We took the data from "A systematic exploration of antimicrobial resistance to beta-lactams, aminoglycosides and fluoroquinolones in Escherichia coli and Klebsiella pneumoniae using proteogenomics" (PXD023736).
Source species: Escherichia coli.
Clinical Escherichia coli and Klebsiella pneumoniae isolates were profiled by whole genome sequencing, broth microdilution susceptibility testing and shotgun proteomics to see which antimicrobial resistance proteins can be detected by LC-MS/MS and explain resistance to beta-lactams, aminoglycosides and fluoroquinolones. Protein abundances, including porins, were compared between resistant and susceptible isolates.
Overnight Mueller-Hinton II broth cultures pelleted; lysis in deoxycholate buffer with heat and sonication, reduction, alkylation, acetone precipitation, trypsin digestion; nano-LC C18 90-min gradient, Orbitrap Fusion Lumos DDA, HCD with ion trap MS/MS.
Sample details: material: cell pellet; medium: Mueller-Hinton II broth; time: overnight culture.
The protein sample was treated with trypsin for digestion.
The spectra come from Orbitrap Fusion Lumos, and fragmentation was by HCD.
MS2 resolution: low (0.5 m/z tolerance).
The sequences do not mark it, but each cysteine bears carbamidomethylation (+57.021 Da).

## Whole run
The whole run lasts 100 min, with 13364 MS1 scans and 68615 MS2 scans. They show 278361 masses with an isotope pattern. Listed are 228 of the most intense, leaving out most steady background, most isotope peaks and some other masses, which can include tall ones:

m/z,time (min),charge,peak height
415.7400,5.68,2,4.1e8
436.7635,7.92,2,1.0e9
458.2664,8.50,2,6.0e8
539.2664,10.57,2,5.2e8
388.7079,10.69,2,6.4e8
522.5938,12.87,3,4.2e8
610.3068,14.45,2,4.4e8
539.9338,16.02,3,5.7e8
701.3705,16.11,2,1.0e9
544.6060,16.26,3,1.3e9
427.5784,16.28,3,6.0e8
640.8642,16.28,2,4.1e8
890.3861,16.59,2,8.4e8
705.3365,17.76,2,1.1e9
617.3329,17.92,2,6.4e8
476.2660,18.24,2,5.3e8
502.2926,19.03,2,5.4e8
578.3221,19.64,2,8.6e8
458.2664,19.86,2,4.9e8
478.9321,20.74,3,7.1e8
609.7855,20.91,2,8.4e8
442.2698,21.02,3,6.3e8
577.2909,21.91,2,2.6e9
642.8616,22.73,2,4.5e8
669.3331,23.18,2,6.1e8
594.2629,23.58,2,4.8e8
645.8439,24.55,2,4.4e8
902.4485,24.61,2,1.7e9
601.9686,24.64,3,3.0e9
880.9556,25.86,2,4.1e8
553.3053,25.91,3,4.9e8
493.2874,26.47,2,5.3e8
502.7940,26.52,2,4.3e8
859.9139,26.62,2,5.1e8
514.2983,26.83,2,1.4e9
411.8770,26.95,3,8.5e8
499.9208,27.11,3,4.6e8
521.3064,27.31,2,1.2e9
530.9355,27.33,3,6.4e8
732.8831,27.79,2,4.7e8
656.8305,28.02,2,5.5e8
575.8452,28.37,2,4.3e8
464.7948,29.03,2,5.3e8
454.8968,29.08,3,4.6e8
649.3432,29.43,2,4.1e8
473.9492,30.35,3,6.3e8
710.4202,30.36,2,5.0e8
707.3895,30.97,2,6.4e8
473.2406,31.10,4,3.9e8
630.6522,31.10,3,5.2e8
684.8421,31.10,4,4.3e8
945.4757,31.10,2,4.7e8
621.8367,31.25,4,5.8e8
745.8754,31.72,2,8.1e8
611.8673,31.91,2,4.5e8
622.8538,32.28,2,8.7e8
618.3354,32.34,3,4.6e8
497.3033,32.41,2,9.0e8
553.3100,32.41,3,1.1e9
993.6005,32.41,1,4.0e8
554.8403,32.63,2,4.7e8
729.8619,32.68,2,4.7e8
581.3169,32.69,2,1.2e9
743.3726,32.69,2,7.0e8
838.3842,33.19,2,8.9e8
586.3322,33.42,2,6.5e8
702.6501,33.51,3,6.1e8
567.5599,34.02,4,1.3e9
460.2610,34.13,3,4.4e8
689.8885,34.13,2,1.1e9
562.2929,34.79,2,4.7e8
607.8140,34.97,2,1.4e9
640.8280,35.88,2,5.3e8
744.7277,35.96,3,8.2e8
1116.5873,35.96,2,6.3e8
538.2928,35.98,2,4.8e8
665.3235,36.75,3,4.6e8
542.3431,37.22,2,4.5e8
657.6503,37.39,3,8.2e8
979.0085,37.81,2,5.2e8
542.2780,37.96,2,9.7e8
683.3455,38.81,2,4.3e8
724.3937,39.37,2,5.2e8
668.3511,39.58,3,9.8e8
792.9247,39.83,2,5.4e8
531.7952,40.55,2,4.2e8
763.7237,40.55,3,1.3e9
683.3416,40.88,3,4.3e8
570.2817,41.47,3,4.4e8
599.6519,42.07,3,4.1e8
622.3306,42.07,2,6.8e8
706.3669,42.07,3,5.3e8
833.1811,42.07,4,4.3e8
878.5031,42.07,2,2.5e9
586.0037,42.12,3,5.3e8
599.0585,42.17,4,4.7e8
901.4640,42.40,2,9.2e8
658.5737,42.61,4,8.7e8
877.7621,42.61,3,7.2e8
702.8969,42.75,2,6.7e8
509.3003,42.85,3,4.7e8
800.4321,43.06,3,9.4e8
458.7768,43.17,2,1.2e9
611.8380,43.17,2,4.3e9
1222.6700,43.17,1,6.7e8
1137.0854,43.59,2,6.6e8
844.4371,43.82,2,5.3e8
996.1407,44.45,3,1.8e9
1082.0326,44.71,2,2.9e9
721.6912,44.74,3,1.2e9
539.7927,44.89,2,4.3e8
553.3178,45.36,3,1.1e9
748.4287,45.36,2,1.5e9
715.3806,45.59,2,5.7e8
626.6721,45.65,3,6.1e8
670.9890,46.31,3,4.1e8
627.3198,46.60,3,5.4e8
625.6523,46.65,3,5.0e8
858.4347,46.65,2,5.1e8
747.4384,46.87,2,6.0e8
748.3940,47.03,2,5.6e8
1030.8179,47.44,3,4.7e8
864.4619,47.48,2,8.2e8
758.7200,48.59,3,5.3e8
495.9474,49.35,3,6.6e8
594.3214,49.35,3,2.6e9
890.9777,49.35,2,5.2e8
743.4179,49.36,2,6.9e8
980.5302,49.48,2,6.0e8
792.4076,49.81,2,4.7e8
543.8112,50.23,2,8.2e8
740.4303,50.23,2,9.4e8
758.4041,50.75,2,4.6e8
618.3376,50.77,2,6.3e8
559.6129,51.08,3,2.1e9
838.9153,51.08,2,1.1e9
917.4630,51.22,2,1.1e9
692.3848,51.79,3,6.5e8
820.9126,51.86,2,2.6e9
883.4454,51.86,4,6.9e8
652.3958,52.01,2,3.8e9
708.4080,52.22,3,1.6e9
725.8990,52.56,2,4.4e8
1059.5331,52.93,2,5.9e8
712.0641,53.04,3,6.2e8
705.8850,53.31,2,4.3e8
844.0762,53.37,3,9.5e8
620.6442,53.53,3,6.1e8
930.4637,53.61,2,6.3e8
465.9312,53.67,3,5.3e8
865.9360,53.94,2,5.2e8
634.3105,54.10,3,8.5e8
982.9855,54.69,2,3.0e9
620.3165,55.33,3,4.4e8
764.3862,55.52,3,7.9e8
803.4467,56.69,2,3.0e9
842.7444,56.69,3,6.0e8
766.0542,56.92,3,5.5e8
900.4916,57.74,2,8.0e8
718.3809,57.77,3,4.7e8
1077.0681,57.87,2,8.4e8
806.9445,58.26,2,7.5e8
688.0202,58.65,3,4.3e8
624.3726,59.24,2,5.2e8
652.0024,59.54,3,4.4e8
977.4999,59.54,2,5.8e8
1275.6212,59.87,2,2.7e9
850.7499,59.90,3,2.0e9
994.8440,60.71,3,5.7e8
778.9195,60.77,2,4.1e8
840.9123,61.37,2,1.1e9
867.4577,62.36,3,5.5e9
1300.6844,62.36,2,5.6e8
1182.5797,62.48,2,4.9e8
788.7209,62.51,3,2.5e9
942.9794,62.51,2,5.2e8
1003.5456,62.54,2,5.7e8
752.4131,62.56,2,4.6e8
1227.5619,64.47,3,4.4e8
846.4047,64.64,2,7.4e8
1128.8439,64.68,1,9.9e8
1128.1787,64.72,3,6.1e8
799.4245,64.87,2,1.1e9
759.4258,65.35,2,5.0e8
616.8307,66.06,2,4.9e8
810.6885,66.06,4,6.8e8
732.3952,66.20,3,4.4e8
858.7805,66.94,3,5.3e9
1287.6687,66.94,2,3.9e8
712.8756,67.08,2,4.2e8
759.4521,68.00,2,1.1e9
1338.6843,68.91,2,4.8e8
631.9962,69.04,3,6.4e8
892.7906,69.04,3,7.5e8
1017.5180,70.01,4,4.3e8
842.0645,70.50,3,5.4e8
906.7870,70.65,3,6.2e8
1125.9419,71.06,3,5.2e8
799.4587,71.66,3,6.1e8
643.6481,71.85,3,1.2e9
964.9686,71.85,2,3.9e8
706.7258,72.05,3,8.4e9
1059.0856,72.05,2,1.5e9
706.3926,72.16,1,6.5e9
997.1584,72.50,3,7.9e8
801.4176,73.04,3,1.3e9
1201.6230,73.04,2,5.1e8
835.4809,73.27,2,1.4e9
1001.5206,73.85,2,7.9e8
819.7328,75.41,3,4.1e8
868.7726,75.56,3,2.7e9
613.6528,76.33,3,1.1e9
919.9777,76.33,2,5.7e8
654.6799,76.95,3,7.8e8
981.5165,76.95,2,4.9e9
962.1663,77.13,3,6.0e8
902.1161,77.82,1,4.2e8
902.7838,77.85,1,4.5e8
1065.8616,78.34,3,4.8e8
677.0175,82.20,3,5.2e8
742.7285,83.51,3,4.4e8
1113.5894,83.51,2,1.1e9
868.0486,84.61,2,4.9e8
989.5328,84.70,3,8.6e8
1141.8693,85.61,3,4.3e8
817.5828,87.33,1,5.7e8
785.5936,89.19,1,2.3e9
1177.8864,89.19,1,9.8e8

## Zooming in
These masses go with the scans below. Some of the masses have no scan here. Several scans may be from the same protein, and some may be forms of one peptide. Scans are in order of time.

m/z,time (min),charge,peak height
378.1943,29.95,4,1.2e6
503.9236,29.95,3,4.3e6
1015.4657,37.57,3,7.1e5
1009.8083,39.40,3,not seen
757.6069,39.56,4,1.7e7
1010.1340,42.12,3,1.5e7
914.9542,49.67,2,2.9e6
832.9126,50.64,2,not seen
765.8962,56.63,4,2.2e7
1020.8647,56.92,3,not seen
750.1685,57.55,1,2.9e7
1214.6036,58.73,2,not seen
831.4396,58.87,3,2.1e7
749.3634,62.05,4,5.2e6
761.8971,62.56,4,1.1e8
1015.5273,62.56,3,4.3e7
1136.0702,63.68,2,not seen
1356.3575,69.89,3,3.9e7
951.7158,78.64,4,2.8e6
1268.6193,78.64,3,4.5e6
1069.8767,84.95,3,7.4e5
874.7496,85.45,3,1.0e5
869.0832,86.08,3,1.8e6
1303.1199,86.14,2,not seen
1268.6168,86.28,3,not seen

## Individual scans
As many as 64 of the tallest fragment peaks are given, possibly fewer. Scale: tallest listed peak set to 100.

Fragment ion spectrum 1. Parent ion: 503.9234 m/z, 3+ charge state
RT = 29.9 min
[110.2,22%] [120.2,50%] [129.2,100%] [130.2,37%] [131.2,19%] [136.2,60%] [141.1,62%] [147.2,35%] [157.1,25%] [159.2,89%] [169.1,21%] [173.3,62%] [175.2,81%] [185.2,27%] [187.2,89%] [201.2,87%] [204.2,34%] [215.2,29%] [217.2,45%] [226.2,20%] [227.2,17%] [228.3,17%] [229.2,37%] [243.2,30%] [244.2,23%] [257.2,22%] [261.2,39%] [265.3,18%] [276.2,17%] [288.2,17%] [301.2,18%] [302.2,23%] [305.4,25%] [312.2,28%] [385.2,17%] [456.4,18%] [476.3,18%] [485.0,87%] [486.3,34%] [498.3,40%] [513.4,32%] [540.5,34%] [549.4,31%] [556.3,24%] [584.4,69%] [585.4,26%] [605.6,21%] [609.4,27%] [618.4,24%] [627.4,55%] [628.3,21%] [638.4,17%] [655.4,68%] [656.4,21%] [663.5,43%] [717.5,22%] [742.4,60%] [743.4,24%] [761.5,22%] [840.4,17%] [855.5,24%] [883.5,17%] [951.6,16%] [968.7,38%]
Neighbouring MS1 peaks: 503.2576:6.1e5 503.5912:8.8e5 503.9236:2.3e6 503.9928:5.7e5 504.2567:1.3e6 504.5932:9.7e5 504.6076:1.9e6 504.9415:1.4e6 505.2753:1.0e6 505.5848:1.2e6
Explained peaks: y1 = 175.2, y2 = 312.2, y3 = 498.3, y4 = 627.4, y5 = 742.4, y6 = 855.5, b3 = 385.2, b4 = 513.4, b4^2+ = 257.2, b5 = 584.4, b6 = 655.4, b8 = 883.5, immonium H = 110.2, immonium W = 159.2, b5 isotope = 585.4, y4 isotope = 628.3, b6 isotope = 656.4, y5 isotope = 743.4
Interpretation: DRIQAALDEWHR
Estimated confidence: near certain, 99%
Protein: Malate synthase G (glcB, P37330)

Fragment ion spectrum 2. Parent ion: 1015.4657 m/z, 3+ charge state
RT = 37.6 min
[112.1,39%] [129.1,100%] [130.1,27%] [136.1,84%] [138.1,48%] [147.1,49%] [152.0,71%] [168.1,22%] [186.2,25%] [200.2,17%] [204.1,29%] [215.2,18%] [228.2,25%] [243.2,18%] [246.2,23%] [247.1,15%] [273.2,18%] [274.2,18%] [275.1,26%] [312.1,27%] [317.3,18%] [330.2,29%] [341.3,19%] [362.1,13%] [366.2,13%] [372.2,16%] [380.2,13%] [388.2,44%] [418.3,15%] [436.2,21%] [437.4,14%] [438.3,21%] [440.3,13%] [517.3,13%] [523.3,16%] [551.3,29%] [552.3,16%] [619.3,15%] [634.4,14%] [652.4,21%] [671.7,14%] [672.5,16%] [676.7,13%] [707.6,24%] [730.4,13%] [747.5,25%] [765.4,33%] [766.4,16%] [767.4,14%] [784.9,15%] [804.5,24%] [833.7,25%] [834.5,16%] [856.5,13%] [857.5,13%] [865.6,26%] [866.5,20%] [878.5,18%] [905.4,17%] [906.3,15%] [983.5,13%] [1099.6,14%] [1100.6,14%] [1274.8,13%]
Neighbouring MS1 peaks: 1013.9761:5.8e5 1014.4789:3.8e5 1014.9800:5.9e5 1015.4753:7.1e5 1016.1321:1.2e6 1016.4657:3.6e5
Explained peaks: y1 = 147.1, y2 = 246.2, y3 = 317.3, y4 = 388.2, y5 = 517.3, y7 = 747.5, y8 = 804.5, y9 = 905.4, y11 = 1099.6, y17^2+ = 865.6, b3 = 273.2, b4 = 436.2, b5 = 551.3, b6 = 652.4, b7 = 765.4, b8 = 878.5, y1-18 = 129.1, y2-18 = 228.2, y7-17 = 730.4, y17-18^2+ = 856.5, b4-18 = 418.3, b6-18 = 634.4, a5 = 523.3, immonium Y = 136.1, b7 isotope = 766.4
Interpretation: SGKYDTIICNYPN(deam)GDM(ox)VGHTGVMEAAVK
Estimated confidence: likely, 80%
Protein: 2,3-bisphosphoglycerate-independent phosphoglycerate mutase (gpmI, Q8XDE9), if the peptide is right

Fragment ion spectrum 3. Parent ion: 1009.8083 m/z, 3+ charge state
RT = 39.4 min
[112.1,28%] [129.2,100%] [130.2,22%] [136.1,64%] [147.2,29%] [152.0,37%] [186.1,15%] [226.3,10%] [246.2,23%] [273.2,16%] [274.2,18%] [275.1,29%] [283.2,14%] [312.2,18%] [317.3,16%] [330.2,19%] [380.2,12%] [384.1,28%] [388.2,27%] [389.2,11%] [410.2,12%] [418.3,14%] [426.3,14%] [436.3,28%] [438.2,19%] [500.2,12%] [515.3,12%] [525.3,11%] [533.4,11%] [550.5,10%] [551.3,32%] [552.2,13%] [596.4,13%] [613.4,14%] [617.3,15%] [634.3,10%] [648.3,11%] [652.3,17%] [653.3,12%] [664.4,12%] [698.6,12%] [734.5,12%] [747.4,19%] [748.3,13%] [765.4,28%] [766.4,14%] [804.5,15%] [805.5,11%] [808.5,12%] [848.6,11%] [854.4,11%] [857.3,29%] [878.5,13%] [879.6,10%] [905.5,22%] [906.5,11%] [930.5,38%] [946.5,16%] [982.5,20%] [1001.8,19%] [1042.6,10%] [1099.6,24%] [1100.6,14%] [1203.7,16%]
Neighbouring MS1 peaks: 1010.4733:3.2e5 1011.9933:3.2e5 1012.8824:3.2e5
Explained peaks: y1 = 147.2, y2 = 246.2, y3 = 317.3, y4 = 388.2, y6 = 648.3, y7 = 747.4, y8 = 804.5, y9 = 905.5, y10 = 1042.6, y11 = 1099.6, y11^2+ = 550.5, y16^2+ = 808.5, y17^2+ = 857.3, b3 = 273.2, b4 = 436.3, b5 = 551.3, b6 = 652.3, b7 = 765.4, b8 = 878.5, y1-18 = 129.2, b4-18 = 418.3, b6-18 = 634.3, immonium Y = 136.1, b5 isotope = 552.2, b7 isotope = 766.4, y9 isotope = 906.5, y11 isotope = 1100.6
Interpretation: SGKYDTIICNYPNGDMVGHTGVMEAAVK
Estimated confidence: near certain, 99%
Protein: 2,3-bisphosphoglycerate-independent phosphoglycerate mutase (gpmI, Q8XDE9)

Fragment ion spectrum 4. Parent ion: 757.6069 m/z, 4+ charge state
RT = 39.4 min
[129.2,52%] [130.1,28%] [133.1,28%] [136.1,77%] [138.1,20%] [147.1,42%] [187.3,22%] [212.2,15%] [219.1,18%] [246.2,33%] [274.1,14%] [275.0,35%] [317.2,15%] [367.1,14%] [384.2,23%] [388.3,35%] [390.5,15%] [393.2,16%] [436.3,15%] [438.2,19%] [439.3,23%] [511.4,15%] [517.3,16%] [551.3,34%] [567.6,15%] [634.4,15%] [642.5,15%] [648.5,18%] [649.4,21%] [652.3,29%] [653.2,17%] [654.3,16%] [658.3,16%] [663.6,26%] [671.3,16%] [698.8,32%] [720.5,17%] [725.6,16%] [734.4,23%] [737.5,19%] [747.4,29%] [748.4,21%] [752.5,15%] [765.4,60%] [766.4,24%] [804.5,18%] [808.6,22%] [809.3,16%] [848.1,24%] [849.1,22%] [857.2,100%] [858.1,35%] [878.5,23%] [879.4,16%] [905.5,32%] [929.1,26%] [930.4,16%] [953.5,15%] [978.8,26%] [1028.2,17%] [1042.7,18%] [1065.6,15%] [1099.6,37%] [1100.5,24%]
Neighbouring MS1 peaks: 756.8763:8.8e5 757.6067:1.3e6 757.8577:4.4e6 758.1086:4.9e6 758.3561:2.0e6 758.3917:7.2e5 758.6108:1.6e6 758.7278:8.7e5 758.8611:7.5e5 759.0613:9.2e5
Same neutral mass as scan 3, in a different charge state and at about the same time. Recurring here: that scan's y4, y6, y7, y8, y9, y11, y16^2+ and y17^2+.
Explained peaks: y1 = 147.1, y2 = 246.2, y3 = 317.2, y4 = 388.3, y5 = 517.3, y6 = 648.5, y7 = 747.4, y8 = 804.5, y9 = 905.5, y11 = 1099.6, y16^2+ = 808.6, y17^2+ = 857.2, b4 = 436.3, b5 = 551.3, b6 = 652.3, b7 = 765.4, b8 = 878.5, y1-18 = 129.2, y17-18^2+ = 848.1, b6-18 = 634.4, immonium Y = 136.1, b7 isotope = 766.4, b8 isotope = 879.4, y11 isotope = 1100.5
Interpretation: SGKYDTIICNYPNGDMVGHTGVMEAAVK
Estimated confidence: near certain, 99%
Protein: 2,3-bisphosphoglycerate-independent phosphoglycerate mutase (gpmI, Q8XDE9)

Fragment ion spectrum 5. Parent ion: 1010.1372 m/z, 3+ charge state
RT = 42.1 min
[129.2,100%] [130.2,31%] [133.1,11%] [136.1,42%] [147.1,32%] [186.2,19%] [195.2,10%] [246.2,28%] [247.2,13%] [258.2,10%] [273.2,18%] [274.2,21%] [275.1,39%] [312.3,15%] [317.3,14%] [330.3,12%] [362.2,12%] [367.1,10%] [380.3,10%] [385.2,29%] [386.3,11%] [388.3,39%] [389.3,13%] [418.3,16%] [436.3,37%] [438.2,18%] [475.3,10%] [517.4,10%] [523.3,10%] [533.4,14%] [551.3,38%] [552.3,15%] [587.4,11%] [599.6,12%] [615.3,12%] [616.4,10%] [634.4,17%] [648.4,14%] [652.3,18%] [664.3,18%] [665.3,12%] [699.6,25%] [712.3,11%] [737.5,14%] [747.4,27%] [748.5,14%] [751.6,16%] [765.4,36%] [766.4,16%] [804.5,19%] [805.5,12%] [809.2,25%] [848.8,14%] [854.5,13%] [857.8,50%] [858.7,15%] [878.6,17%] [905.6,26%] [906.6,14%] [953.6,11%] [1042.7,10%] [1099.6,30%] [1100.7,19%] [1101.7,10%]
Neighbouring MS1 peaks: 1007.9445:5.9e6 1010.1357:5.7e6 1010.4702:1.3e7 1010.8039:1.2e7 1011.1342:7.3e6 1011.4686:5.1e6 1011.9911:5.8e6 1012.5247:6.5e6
Relative to scan 3, this peptide measures about 0.99 Da heavier. Shared peaks include that scan's y3, y4, y6, y7, y8, y9, y10 and y11.
Explained peaks: y1 = 147.1, y2 = 246.2, y3 = 317.3, y4 = 388.3, y5 = 517.4, y6 = 648.4, y7 = 747.4, y8 = 804.5, y9 = 905.6, y10 = 1042.7, y11 = 1099.6, y15^2+ = 751.6, y16^2+ = 809.2, y17^2+ = 857.8, b3 = 273.2, b4 = 436.3, b5 = 551.3, b6 = 652.3, b7 = 765.4, b8 = 878.6, y1-18 = 129.2, b4-18 = 418.3, b6-18 = 634.4, a5 = 523.3, a7 = 737.5, immonium Y = 136.1, y4 isotope = 389.3, b5 isotope = 552.3, y7 isotope = 748.5, b7 isotope = 766.4, y8 isotope = 805.5, y9 isotope = 906.6, y11 isotope = 1100.7
Interpretation: SGKYDTIICNYPN(deam)GDMVGHTGVMEAAVK
Estimated confidence: very likely, 90%
Protein: 2,3-bisphosphoglycerate-independent phosphoglycerate mutase (gpmI, Q8XDE9)

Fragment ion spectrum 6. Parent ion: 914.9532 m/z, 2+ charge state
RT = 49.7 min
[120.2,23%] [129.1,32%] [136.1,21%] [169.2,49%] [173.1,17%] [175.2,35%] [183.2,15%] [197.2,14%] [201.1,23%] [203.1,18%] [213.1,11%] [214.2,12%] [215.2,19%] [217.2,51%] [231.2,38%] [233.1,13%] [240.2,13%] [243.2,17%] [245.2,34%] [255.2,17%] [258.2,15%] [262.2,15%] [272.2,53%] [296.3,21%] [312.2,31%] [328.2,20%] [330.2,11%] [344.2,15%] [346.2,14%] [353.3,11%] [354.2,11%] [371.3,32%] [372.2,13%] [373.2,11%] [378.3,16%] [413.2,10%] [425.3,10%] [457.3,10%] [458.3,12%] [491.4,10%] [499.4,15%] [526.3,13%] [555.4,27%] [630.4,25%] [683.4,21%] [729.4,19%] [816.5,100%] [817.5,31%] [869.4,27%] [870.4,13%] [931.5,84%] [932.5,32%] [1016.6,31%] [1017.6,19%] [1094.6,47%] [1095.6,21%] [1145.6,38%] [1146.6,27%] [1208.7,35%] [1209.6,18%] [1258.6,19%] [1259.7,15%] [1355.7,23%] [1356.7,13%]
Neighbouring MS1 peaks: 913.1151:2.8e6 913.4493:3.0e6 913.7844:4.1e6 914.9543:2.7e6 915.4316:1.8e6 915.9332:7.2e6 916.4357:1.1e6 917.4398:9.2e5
Explained peaks: nothing assigned
Interpretation: no confident match

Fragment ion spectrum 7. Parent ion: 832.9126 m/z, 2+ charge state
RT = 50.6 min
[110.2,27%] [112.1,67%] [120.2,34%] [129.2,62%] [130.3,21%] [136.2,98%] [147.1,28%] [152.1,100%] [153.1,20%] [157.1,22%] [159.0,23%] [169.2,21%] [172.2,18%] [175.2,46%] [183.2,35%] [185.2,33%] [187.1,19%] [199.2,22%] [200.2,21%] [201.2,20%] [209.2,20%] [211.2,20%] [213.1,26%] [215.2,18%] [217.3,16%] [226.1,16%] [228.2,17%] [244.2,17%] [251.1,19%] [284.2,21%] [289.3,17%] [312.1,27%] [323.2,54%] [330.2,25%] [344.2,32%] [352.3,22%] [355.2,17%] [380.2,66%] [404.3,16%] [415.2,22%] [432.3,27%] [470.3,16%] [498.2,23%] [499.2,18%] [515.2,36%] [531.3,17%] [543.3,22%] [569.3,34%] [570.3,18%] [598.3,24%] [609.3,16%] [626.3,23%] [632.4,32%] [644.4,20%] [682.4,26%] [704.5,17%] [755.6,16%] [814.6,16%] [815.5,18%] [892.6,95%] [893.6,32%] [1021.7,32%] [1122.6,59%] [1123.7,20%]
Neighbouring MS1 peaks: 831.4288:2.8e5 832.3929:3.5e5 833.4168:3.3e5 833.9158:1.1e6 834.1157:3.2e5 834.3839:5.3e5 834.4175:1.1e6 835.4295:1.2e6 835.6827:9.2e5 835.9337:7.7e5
Explained peaks: y1 = 175.2, y3 = 432.3, y4 = 569.3, y5 = 682.4, y7 = 892.6, y8 = 1021.7, y9 = 1122.6, b1 = 112.1, b2 = 209.2, b3 = 323.2, b4 = 380.2, b5 = 543.3, b6 = 644.4, y1-18 = 157.1, y2-17 = 344.2, y3-17 = 415.2, b6-18 = 626.3, a4 = 352.3, a5 = 515.2, immonium H = 110.2, immonium Y = 136.2, immonium W = 159.0, y7 isotope = 893.6, y9 isotope = 1123.7
Interpretation: (pyro)-QPNGYTEPLLHAWR
Estimated confidence: near certain, 99%
Protein: Malate synthase G (glcB, P37330)

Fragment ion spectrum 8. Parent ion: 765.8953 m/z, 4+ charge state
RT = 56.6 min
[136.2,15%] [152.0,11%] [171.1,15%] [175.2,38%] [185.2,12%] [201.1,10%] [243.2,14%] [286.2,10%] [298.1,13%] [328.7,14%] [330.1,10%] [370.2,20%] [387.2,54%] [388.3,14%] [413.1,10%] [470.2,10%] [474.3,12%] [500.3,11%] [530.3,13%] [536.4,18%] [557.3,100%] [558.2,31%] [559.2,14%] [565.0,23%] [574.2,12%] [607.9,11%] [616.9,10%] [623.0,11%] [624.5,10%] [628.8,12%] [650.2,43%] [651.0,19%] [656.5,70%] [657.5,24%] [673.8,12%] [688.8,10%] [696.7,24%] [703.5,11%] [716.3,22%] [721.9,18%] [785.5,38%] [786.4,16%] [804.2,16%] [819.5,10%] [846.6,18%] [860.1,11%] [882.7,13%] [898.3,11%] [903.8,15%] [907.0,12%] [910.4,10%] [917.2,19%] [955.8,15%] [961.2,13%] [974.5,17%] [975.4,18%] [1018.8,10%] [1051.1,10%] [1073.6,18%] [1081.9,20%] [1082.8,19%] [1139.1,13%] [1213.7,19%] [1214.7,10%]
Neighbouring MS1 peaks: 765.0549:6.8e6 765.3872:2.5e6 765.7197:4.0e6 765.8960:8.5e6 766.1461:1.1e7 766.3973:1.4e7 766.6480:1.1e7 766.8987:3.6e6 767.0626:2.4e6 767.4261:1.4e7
Explained peaks: y1 = 175.2, y3 = 387.2, y4 = 500.3, y5 = 557.3, y6 = 656.5, y6^2+ = 328.7, y7 = 785.5, b3 = 298.1, b14^2+ = 804.2, b16^2+ = 917.2, b17^2+ = 974.5, b17^3+ = 650.2, y3-17 = 370.2, a2 = 171.1, y3 isotope = 388.3, y5 isotope = 558.2, y6 isotope = 657.5, y7 isotope = 786.4
Interpretation: TPVM(ox)DALWANRPHTLIDASGLEVGLPDR
Estimated confidence: near certain, 98%
Protein: 2,3-bisphosphoglycerate-independent phosphoglycerate mutase (gpmI, Q8XDE9)

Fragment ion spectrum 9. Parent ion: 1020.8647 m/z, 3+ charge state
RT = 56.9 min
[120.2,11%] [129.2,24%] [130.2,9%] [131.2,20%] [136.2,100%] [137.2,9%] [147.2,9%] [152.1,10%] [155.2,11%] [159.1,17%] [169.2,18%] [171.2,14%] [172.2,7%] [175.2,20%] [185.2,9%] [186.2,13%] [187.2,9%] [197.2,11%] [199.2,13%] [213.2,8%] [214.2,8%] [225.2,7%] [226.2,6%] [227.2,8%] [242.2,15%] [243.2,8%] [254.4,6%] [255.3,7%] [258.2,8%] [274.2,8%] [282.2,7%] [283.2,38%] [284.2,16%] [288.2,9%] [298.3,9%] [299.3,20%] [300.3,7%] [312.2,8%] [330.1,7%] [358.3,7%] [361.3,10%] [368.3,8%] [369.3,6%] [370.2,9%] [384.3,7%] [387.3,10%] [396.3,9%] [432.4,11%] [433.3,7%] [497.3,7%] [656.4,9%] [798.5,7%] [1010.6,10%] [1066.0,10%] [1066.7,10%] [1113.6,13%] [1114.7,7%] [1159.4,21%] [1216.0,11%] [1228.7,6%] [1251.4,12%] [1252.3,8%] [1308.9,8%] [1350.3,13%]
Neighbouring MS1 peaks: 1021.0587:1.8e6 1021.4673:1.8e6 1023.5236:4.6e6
Same neutral mass as scan 8, at another charge and at about the same time. Shared peaks include scan 8's b3, y1, y3 and y6.
Explained peaks: y1 = 175.2, y3 = 387.3, y6 = 656.4, y11 = 1113.6, y12 = 1228.7, y20^2+ = 1066.0, y21^2+ = 1159.4, y22^2+ = 1216.0, y23^2+ = 1251.4, y24^2+ = 1308.9, b2 = 199.2, b3 = 298.3, y3-17 = 370.2, a2 = 171.2, immonium W = 159.1, y11 isotope = 1114.7
Interpretation: TPVM(ox)DALWANRPHTLIDASGLEVGLPDR
Estimated confidence: very likely, 90%
Protein: 2,3-bisphosphoglycerate-independent phosphoglycerate mutase (gpmI, Q8XDE9)

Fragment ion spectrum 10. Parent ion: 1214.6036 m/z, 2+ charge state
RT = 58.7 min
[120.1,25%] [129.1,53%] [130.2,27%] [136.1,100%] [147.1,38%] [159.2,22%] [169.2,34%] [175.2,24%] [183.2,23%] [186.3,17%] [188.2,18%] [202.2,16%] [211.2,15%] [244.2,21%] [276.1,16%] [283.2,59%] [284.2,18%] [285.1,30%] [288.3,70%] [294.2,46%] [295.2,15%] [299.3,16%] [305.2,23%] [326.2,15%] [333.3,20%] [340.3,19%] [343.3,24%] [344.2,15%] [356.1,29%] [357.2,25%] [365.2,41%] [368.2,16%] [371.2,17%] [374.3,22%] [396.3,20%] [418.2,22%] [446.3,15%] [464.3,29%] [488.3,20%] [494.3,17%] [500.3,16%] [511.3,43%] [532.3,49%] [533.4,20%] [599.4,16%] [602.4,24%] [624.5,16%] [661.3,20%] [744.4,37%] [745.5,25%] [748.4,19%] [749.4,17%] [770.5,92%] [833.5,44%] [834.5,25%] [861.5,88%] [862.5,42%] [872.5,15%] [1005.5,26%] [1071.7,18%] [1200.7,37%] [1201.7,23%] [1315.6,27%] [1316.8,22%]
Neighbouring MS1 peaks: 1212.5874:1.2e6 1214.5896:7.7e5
Explained peaks: y1 = 147.1, y2 = 294.2, y3 = 365.2, y4 = 464.3, b4 = 532.3, b5 = 661.3, b6 = 748.4, b7 = 861.5, b9 = 1071.7, b10 = 1200.7, b11 = 1315.6, y4-18 = 446.3, a1 = 129.1, a7 = 833.5, y2-18 or a2 = 276.1, immonium F = 120.1, immonium Y = 136.1, b4 isotope = 533.4, b7 isotope = 862.5, b10 isotope = 1201.7, b11 isotope = 1316.8
Interpretation: RFLDESLPLEN(deam)GSYQDVVAFK
Estimated confidence: very likely, 85%
Protein: Malate synthase G (glcB, P37330)

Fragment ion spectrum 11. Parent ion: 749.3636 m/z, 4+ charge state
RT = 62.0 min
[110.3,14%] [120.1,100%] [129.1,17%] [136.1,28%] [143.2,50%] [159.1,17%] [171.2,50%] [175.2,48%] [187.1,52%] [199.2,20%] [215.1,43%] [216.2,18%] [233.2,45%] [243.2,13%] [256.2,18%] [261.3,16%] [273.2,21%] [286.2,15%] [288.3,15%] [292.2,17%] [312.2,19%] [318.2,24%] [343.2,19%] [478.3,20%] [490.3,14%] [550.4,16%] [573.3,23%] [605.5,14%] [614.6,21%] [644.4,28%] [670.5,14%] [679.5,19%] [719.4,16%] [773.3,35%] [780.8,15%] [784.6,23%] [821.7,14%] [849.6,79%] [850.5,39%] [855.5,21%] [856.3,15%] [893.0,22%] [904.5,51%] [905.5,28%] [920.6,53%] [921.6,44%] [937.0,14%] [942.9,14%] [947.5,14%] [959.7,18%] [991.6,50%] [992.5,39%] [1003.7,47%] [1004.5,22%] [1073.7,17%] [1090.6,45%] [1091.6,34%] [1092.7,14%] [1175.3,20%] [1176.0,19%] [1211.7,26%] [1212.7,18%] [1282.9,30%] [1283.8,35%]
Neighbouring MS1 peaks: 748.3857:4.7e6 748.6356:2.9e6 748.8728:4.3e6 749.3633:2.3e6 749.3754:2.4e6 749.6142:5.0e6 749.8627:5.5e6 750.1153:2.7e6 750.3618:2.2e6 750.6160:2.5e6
Explained peaks: y1 = 175.2, y2 = 288.3, y5 = 573.3, y6 = 644.4, y7 = 773.3, y8 = 904.5, y9 = 1003.7, y10 = 1090.6, y11^2+ = 614.6, y21^2+ = 1175.3, y23^2+ = 1282.9, y23^3+ = 855.5, b2 = 171.2, b3 = 318.2, b21^2+ = 1176.0, b21^3+ = 784.6, b22^2+ = 1211.7, a2 = 143.2, immonium H = 110.3, immonium F = 120.1, y8 isotope = 905.5, y9 isotope = 1004.5, y10 isotope = 1091.6
Interpretation: VAFINTGFLDRTGDEMHSVMEAGPMLR
Estimated confidence: near certain, 99%
Protein: Malate synthase G (glcB, P37330)

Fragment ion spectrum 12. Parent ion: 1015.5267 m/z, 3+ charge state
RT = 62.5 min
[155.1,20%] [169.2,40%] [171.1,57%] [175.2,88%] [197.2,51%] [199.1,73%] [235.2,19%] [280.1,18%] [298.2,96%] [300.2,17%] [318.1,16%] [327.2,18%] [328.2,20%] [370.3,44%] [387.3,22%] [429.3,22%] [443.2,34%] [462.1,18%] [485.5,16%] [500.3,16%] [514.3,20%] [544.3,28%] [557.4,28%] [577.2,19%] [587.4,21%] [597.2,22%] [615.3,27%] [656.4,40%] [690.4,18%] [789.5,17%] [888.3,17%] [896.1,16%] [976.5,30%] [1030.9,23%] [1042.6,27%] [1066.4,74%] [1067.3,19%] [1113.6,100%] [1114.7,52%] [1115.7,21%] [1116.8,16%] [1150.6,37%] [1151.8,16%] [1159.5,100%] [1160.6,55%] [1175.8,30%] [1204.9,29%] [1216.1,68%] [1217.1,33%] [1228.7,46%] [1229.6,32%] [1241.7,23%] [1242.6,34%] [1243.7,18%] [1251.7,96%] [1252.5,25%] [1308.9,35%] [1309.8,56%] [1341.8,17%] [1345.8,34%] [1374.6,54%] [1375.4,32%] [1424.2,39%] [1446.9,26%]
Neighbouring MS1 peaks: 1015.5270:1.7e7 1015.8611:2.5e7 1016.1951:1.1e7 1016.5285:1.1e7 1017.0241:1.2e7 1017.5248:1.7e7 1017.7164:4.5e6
Against scan 8, this peptide measures about 15.99 Da lighter. The peaks in common include scan 8's b3, y1, y3, y4, y5 and y6.
Explained peaks: y1 = 175.2, y3 = 387.3, y4 = 500.3, y5 = 557.4, y6 = 656.4, y10 = 1042.6, y11 = 1113.6, y12 = 1228.7, y13 = 1341.8, y19^2+ = 1030.9, y20^2+ = 1066.4, y21^2+ = 1159.5, y22^2+ = 1216.1, y24^2+ = 1308.9, y25^2+ = 1374.6, y26^2+ = 1424.2, b2 = 199.1, b3 = 298.2, b4 = 429.3, b5 = 544.3, b6 = 615.3, b3-18 = 280.1, a2 = 171.1, y11 isotope = 1114.7, y12 isotope = 1229.6
Interpretation: TPVMDALWANRPHTLIDASGLEVGLPDR
Estimated confidence: near certain, 99%
Protein: 2,3-bisphosphoglycerate-independent phosphoglycerate mutase (gpmI, Q8XDE9)

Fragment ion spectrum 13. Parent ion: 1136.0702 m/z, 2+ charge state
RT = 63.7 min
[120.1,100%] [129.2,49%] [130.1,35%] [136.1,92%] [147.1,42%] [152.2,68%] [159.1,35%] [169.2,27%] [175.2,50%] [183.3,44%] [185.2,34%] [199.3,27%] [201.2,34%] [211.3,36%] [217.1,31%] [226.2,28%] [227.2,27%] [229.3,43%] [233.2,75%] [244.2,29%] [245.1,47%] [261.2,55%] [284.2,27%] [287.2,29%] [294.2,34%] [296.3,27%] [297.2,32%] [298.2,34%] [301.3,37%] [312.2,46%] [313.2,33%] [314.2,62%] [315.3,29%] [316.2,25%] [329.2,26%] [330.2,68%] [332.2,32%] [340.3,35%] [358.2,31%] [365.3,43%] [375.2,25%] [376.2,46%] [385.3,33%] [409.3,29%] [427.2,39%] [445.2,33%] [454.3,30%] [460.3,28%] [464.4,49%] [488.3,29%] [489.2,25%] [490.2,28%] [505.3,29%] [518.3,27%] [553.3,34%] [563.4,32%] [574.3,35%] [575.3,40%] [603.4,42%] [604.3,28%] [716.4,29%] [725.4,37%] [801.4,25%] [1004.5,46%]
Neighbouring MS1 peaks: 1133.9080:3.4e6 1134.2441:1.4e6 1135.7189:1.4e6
Compared with scan 10, the neutral mass is about 157.07 Da lighter. Recurring here: that scan's y1, y2, y3 and y4.
Explained peaks: y1 = 147.1, y2 = 294.2, y3 = 365.3, y4 = 464.4, y5 = 563.4, b2 = 261.2, b3 = 376.2, b4 = 505.3, y1-18 = 129.2, b3-18 = 358.2, b5-18 = 574.3, a2 = 233.2, immonium Y = 136.1
Interpretation: FLDESLPLENGSYQDVVAFK
Estimated confidence: very likely, 90%
Protein: Malate synthase G (glcB, P37330)

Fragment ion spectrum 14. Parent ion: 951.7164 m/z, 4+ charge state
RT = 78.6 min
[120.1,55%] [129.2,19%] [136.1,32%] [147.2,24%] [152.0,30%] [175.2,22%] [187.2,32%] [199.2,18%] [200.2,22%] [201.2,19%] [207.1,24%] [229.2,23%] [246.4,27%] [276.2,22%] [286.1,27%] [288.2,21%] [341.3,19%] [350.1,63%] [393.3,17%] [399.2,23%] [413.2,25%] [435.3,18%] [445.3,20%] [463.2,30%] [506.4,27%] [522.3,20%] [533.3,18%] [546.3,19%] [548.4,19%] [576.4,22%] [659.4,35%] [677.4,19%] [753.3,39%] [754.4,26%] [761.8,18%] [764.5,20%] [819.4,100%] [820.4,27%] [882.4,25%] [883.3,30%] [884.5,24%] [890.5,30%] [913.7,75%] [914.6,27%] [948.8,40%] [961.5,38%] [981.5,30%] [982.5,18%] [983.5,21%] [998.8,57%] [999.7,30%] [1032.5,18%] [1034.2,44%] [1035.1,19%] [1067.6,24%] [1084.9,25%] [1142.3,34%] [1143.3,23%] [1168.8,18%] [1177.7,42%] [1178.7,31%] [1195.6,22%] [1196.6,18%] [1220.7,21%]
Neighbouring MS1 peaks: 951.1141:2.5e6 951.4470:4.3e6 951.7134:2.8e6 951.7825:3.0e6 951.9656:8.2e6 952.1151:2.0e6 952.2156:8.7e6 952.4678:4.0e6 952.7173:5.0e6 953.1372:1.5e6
Explained peaks: y1 = 147.2, y2 = 246.4, y3 = 393.3, y4 = 522.3, y13^2+ = 764.5, y16^2+ = 913.7, y17^2+ = 948.8, y18^2+ = 998.8, y19^2+ = 1034.2, y20^2+ = 1084.9, y21^2+ = 1142.3, y22^2+ = 1177.7, b3 = 350.1, b4 = 463.2, b5 = 576.4, b6 = 677.4, y1-18 = 129.2, y2-17 = 229.2, b4-18 = 445.3, b6-18 = 659.4, a2 = 207.1, a4 = 435.3, y21^3+ or b14^2+ = 761.8, immonium F = 120.1, immonium Y = 136.1
Interpretation: AYDLLTLAQGEFQADTAVAGLQAAYARDENDEFVK
Estimated confidence: near certain, 99%
Protein: 2,3-bisphosphoglycerate-independent phosphoglycerate mutase (gpmI, Q8XDE9)

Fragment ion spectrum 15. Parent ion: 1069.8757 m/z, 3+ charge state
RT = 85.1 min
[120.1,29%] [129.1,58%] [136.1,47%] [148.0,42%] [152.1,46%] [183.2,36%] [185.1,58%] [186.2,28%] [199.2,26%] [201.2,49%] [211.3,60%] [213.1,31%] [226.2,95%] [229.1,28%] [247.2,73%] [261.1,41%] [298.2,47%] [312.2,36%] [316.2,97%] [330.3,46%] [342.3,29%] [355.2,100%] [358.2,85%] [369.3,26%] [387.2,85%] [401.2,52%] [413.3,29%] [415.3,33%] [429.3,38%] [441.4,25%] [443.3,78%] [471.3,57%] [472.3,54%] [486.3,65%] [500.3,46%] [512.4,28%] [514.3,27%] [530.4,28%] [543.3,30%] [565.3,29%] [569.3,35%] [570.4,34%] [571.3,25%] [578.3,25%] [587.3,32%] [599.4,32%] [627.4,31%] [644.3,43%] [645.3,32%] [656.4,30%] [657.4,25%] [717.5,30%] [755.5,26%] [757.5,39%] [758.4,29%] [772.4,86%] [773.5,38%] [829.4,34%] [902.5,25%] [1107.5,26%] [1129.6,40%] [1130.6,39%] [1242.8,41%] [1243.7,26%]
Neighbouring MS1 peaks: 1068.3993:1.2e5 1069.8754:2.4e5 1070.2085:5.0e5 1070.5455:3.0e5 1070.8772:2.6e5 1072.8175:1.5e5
Explained peaks: y1 = 148.0, y2 = 247.2, y6 = 717.5, y8 = 902.5, b2 = 201.2, b3 = 316.2, b4 = 429.3, b5 = 500.3, b8 = 829.4, y2-18 = 229.1, y3-18 = 342.3, b2-18 = 183.2, b3-18 = 298.2, immonium F = 120.1
Interpretation: LSDIAPTMLSLM(ox)GMEIPQEMTGKPLFIVE
Estimated confidence: toss-up, 40%
Alternative assignments: LSDIAPTMLSLMGMEIPQEM(ox)TGKPLFIVE, long shot, 30%; LSDIAPTMLSLMGM(ox)EIPQEMTGKPLFIVE, long shot, 15%
Localization is not certain.
Protein: 2,3-bisphosphoglycerate-independent phosphoglycerate mutase (gpmI, Q8XDE9)

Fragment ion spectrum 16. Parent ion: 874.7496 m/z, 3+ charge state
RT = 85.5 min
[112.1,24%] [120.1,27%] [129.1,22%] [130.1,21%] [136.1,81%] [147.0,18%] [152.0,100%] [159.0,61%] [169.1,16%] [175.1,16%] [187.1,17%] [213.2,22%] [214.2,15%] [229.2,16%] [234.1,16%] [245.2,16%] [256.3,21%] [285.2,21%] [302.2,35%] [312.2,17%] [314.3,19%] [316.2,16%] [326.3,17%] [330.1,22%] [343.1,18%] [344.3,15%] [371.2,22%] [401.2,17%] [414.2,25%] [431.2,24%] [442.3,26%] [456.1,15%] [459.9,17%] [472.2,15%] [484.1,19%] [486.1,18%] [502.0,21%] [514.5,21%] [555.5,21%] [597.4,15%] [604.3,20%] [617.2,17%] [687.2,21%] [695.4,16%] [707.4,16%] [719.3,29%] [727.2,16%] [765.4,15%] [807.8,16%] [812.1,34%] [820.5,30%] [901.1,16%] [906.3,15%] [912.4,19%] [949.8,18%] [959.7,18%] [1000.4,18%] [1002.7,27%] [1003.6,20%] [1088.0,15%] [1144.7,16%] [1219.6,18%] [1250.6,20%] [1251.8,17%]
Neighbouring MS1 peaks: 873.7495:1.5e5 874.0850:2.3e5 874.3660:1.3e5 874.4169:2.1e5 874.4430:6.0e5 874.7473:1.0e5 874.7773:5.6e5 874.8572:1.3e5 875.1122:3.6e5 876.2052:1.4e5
Explained peaks: nothing assigned
Interpretation: none found

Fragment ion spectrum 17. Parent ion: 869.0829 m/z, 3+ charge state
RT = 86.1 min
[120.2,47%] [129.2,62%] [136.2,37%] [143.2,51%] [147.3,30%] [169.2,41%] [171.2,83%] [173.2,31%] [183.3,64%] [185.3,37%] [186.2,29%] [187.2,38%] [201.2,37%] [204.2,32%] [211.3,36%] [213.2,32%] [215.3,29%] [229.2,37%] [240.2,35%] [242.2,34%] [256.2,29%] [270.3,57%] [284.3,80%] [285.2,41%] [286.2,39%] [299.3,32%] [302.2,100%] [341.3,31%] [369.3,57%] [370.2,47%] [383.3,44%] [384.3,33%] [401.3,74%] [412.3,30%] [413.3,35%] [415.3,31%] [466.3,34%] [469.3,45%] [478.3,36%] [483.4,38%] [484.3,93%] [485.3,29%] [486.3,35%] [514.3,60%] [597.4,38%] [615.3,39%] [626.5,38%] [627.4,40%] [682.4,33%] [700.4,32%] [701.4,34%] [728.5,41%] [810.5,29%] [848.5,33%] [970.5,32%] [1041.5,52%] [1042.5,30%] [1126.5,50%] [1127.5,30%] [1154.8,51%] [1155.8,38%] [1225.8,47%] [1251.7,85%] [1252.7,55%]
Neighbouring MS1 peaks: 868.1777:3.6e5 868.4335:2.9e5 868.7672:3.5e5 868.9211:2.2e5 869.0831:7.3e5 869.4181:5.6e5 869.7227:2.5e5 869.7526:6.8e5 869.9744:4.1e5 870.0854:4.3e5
Explained peaks: y1 = 147.3, y2 = 204.2, y6 = 682.4, y7 = 810.5, y8 = 970.5, y9 = 1041.5, y10 = 1154.8, y11 = 1251.7, b2 = 173.2, b3 = 302.2, b4 = 401.3, b5 = 514.3, b6 = 627.4, y1-18 = 129.2, b4-18 = 383.3, b9-18 = 848.5, immonium F = 120.2, y9 isotope = 1042.5, y10 isotope = 1155.8, y11 isotope = 1252.7
Interpretation: DGEVLLPAAEDMLPIACQMFAEGK
Estimated confidence: near certain, 99%
Protein: tRNA threonylcarbamoyladenosine biosynthesis protein TsaB (tsaB, P76256)

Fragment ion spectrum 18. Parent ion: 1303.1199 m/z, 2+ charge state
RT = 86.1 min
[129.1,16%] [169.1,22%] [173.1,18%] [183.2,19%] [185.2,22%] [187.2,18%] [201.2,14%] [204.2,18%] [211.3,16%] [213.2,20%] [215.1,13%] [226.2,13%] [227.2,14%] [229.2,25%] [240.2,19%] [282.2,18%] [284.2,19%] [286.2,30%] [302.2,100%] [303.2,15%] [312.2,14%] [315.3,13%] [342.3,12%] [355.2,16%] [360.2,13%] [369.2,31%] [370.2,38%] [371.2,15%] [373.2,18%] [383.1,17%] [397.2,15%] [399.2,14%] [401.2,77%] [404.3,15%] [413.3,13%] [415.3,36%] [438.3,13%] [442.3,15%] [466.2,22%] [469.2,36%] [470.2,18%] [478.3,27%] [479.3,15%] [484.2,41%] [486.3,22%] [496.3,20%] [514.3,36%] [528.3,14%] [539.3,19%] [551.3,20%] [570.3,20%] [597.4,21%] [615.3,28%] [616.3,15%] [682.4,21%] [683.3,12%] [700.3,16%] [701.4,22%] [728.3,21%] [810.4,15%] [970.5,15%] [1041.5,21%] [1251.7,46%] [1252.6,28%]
The same neutral mass as scan 17, at another charge and at about the same time. The peaks in common include scan 17's b4, b5, y2, y6, y7, y8, y9 and y11.
Explained peaks: y2 = 204.2, y4 = 404.3, y5 = 551.3, y6 = 682.4, y7 = 810.4, y8 = 970.5, y9 = 1041.5, y11 = 1251.7, b2 = 173.1, b3 = 302.2, b4 = 401.2, b5 = 514.3, y1-18 = 129.1, y2-17 = 187.2, b3-18 = 284.2, b4-18 = 383.1, b5-18 = 496.3, a4 = 373.2, a5 = 486.3, y11 isotope = 1252.6
Interpretation: DGEVLLPAAEDMLPIACQMFAEGK
Estimated confidence: near certain, 99%
Protein: tRNA threonylcarbamoyladenosine biosynthesis protein TsaB (tsaB, P76256)

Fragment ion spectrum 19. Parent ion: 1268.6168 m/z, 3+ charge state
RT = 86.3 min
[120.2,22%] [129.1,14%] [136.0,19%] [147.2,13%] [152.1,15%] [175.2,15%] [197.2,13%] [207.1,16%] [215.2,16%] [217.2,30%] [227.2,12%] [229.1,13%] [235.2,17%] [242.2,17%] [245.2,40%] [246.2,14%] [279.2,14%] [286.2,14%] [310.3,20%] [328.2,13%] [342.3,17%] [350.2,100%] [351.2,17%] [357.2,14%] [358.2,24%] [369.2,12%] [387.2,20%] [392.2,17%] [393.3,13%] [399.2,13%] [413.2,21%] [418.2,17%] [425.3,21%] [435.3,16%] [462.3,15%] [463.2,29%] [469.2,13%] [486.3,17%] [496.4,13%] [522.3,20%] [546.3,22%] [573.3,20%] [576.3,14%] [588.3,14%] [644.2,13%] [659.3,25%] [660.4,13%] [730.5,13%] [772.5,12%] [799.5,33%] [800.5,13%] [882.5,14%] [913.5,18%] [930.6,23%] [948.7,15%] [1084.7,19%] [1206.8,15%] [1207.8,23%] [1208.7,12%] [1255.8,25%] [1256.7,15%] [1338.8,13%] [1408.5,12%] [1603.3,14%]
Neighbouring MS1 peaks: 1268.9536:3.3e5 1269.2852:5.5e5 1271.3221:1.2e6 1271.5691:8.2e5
The same neutral mass as scan 14, in a different charge state, but 8 min later. Recurring here: scan 14's b3, b4, b5, y1, y4, y16^2+ and y20^2+.
Explained peaks: y1 = 147.2, y3^2+ = 197.2, y4 = 522.3, y16^2+ = 913.5, y20^2+ = 1084.7, y26^2+ = 1408.5, b2 = 235.2, b3 = 350.2, b4 = 463.2, b5 = 576.3, y1-18 = 129.1, y2-17 = 229.1, b2-18 = 217.2, b6-18 = 659.3, b7-18 = 772.5, a2 = 207.1, a4 = 435.3, immonium F = 120.2, immonium Y = 136.0, b3 isotope = 351.2, b6-18 isotope = 660.4
Interpretation: AYDLLTLAQGEFQADTAVAGLQAAYARDENDEFVK
Estimated confidence: very likely, 90%
Protein: 2,3-bisphosphoglycerate-independent phosphoglycerate mutase (gpmI, Q8XDE9)

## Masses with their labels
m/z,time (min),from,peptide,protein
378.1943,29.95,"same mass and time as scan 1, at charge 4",DRIQAALDEWHR,glcB
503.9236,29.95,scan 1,DRIQAALDEWHR,glcB
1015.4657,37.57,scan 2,SGKYDTIICNYPN(deam)GDM(ox)VGHTGVMEAAVK (uncertain),"gpmI, if the peptide is right"
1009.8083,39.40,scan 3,SGKYDTIICNYPNGDMVGHTGVMEAAVK,gpmI
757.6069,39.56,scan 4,SGKYDTIICNYPNGDMVGHTGVMEAAVK,gpmI
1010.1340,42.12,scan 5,SGKYDTIICNYPN(deam)GDMVGHTGVMEAAVK,gpmI
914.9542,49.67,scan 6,unknown,-
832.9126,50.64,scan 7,(pyro)-QPNGYTEPLLHAWR,glcB
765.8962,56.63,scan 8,TPVM(ox)DALWANRPHTLIDASGLEVGLPDR,gpmI
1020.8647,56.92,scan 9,TPVM(ox)DALWANRPHTLIDASGLEVGLPDR,gpmI
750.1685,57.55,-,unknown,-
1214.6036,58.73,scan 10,RFLDESLPLEN(deam)GSYQDVVAFK,glcB
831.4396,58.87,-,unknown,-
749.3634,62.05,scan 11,VAFINTGFLDRTGDEMHSVMEAGPMLR,glcB
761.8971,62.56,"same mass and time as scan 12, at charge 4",TPVMDALWANRPHTLIDASGLEVGLPDR,gpmI
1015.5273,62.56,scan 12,TPVMDALWANRPHTLIDASGLEVGLPDR,gpmI
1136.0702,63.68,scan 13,FLDESLPLENGSYQDVVAFK,glcB
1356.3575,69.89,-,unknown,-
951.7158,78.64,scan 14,AYDLLTLAQGEFQADTAVAGLQAAYARDENDEFVK,gpmI
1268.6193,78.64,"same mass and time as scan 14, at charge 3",AYDLLTLAQGEFQADTAVAGLQAAYARDENDEFVK,gpmI
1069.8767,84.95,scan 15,LSDIAPTMLSLM(ox)GMEIPQEMTGKPLFIVE (site uncertain),gpmI
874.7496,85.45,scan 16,unknown,-
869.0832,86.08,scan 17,DGEVLLPAAEDMLPIACQMFAEGK,tsaB
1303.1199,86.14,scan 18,DGEVLLPAAEDMLPIACQMFAEGK,tsaB
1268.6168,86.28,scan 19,AYDLLTLAQGEFQADTAVAGLQAAYARDENDEFVK,gpmI

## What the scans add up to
- Scans 1, 7, 10, 11 and 13: 5 peptides of Malate synthase G (glcB, P37330). These scans cover residues 58-69, 172-192, 446-472 and 703-716 of its 723 residues.
- Scans 3, 4, 5, 8, 9, 12, 14, 15 and 19: 4 peptides of 2,3-bisphosphoglycerate-independent phosphoglycerate mutase (gpmI, Q8XDE9). These scans cover residues 32-59, 203-237, 389-416 and 486-514 of its 514 residues. Scan 2 may belong here too.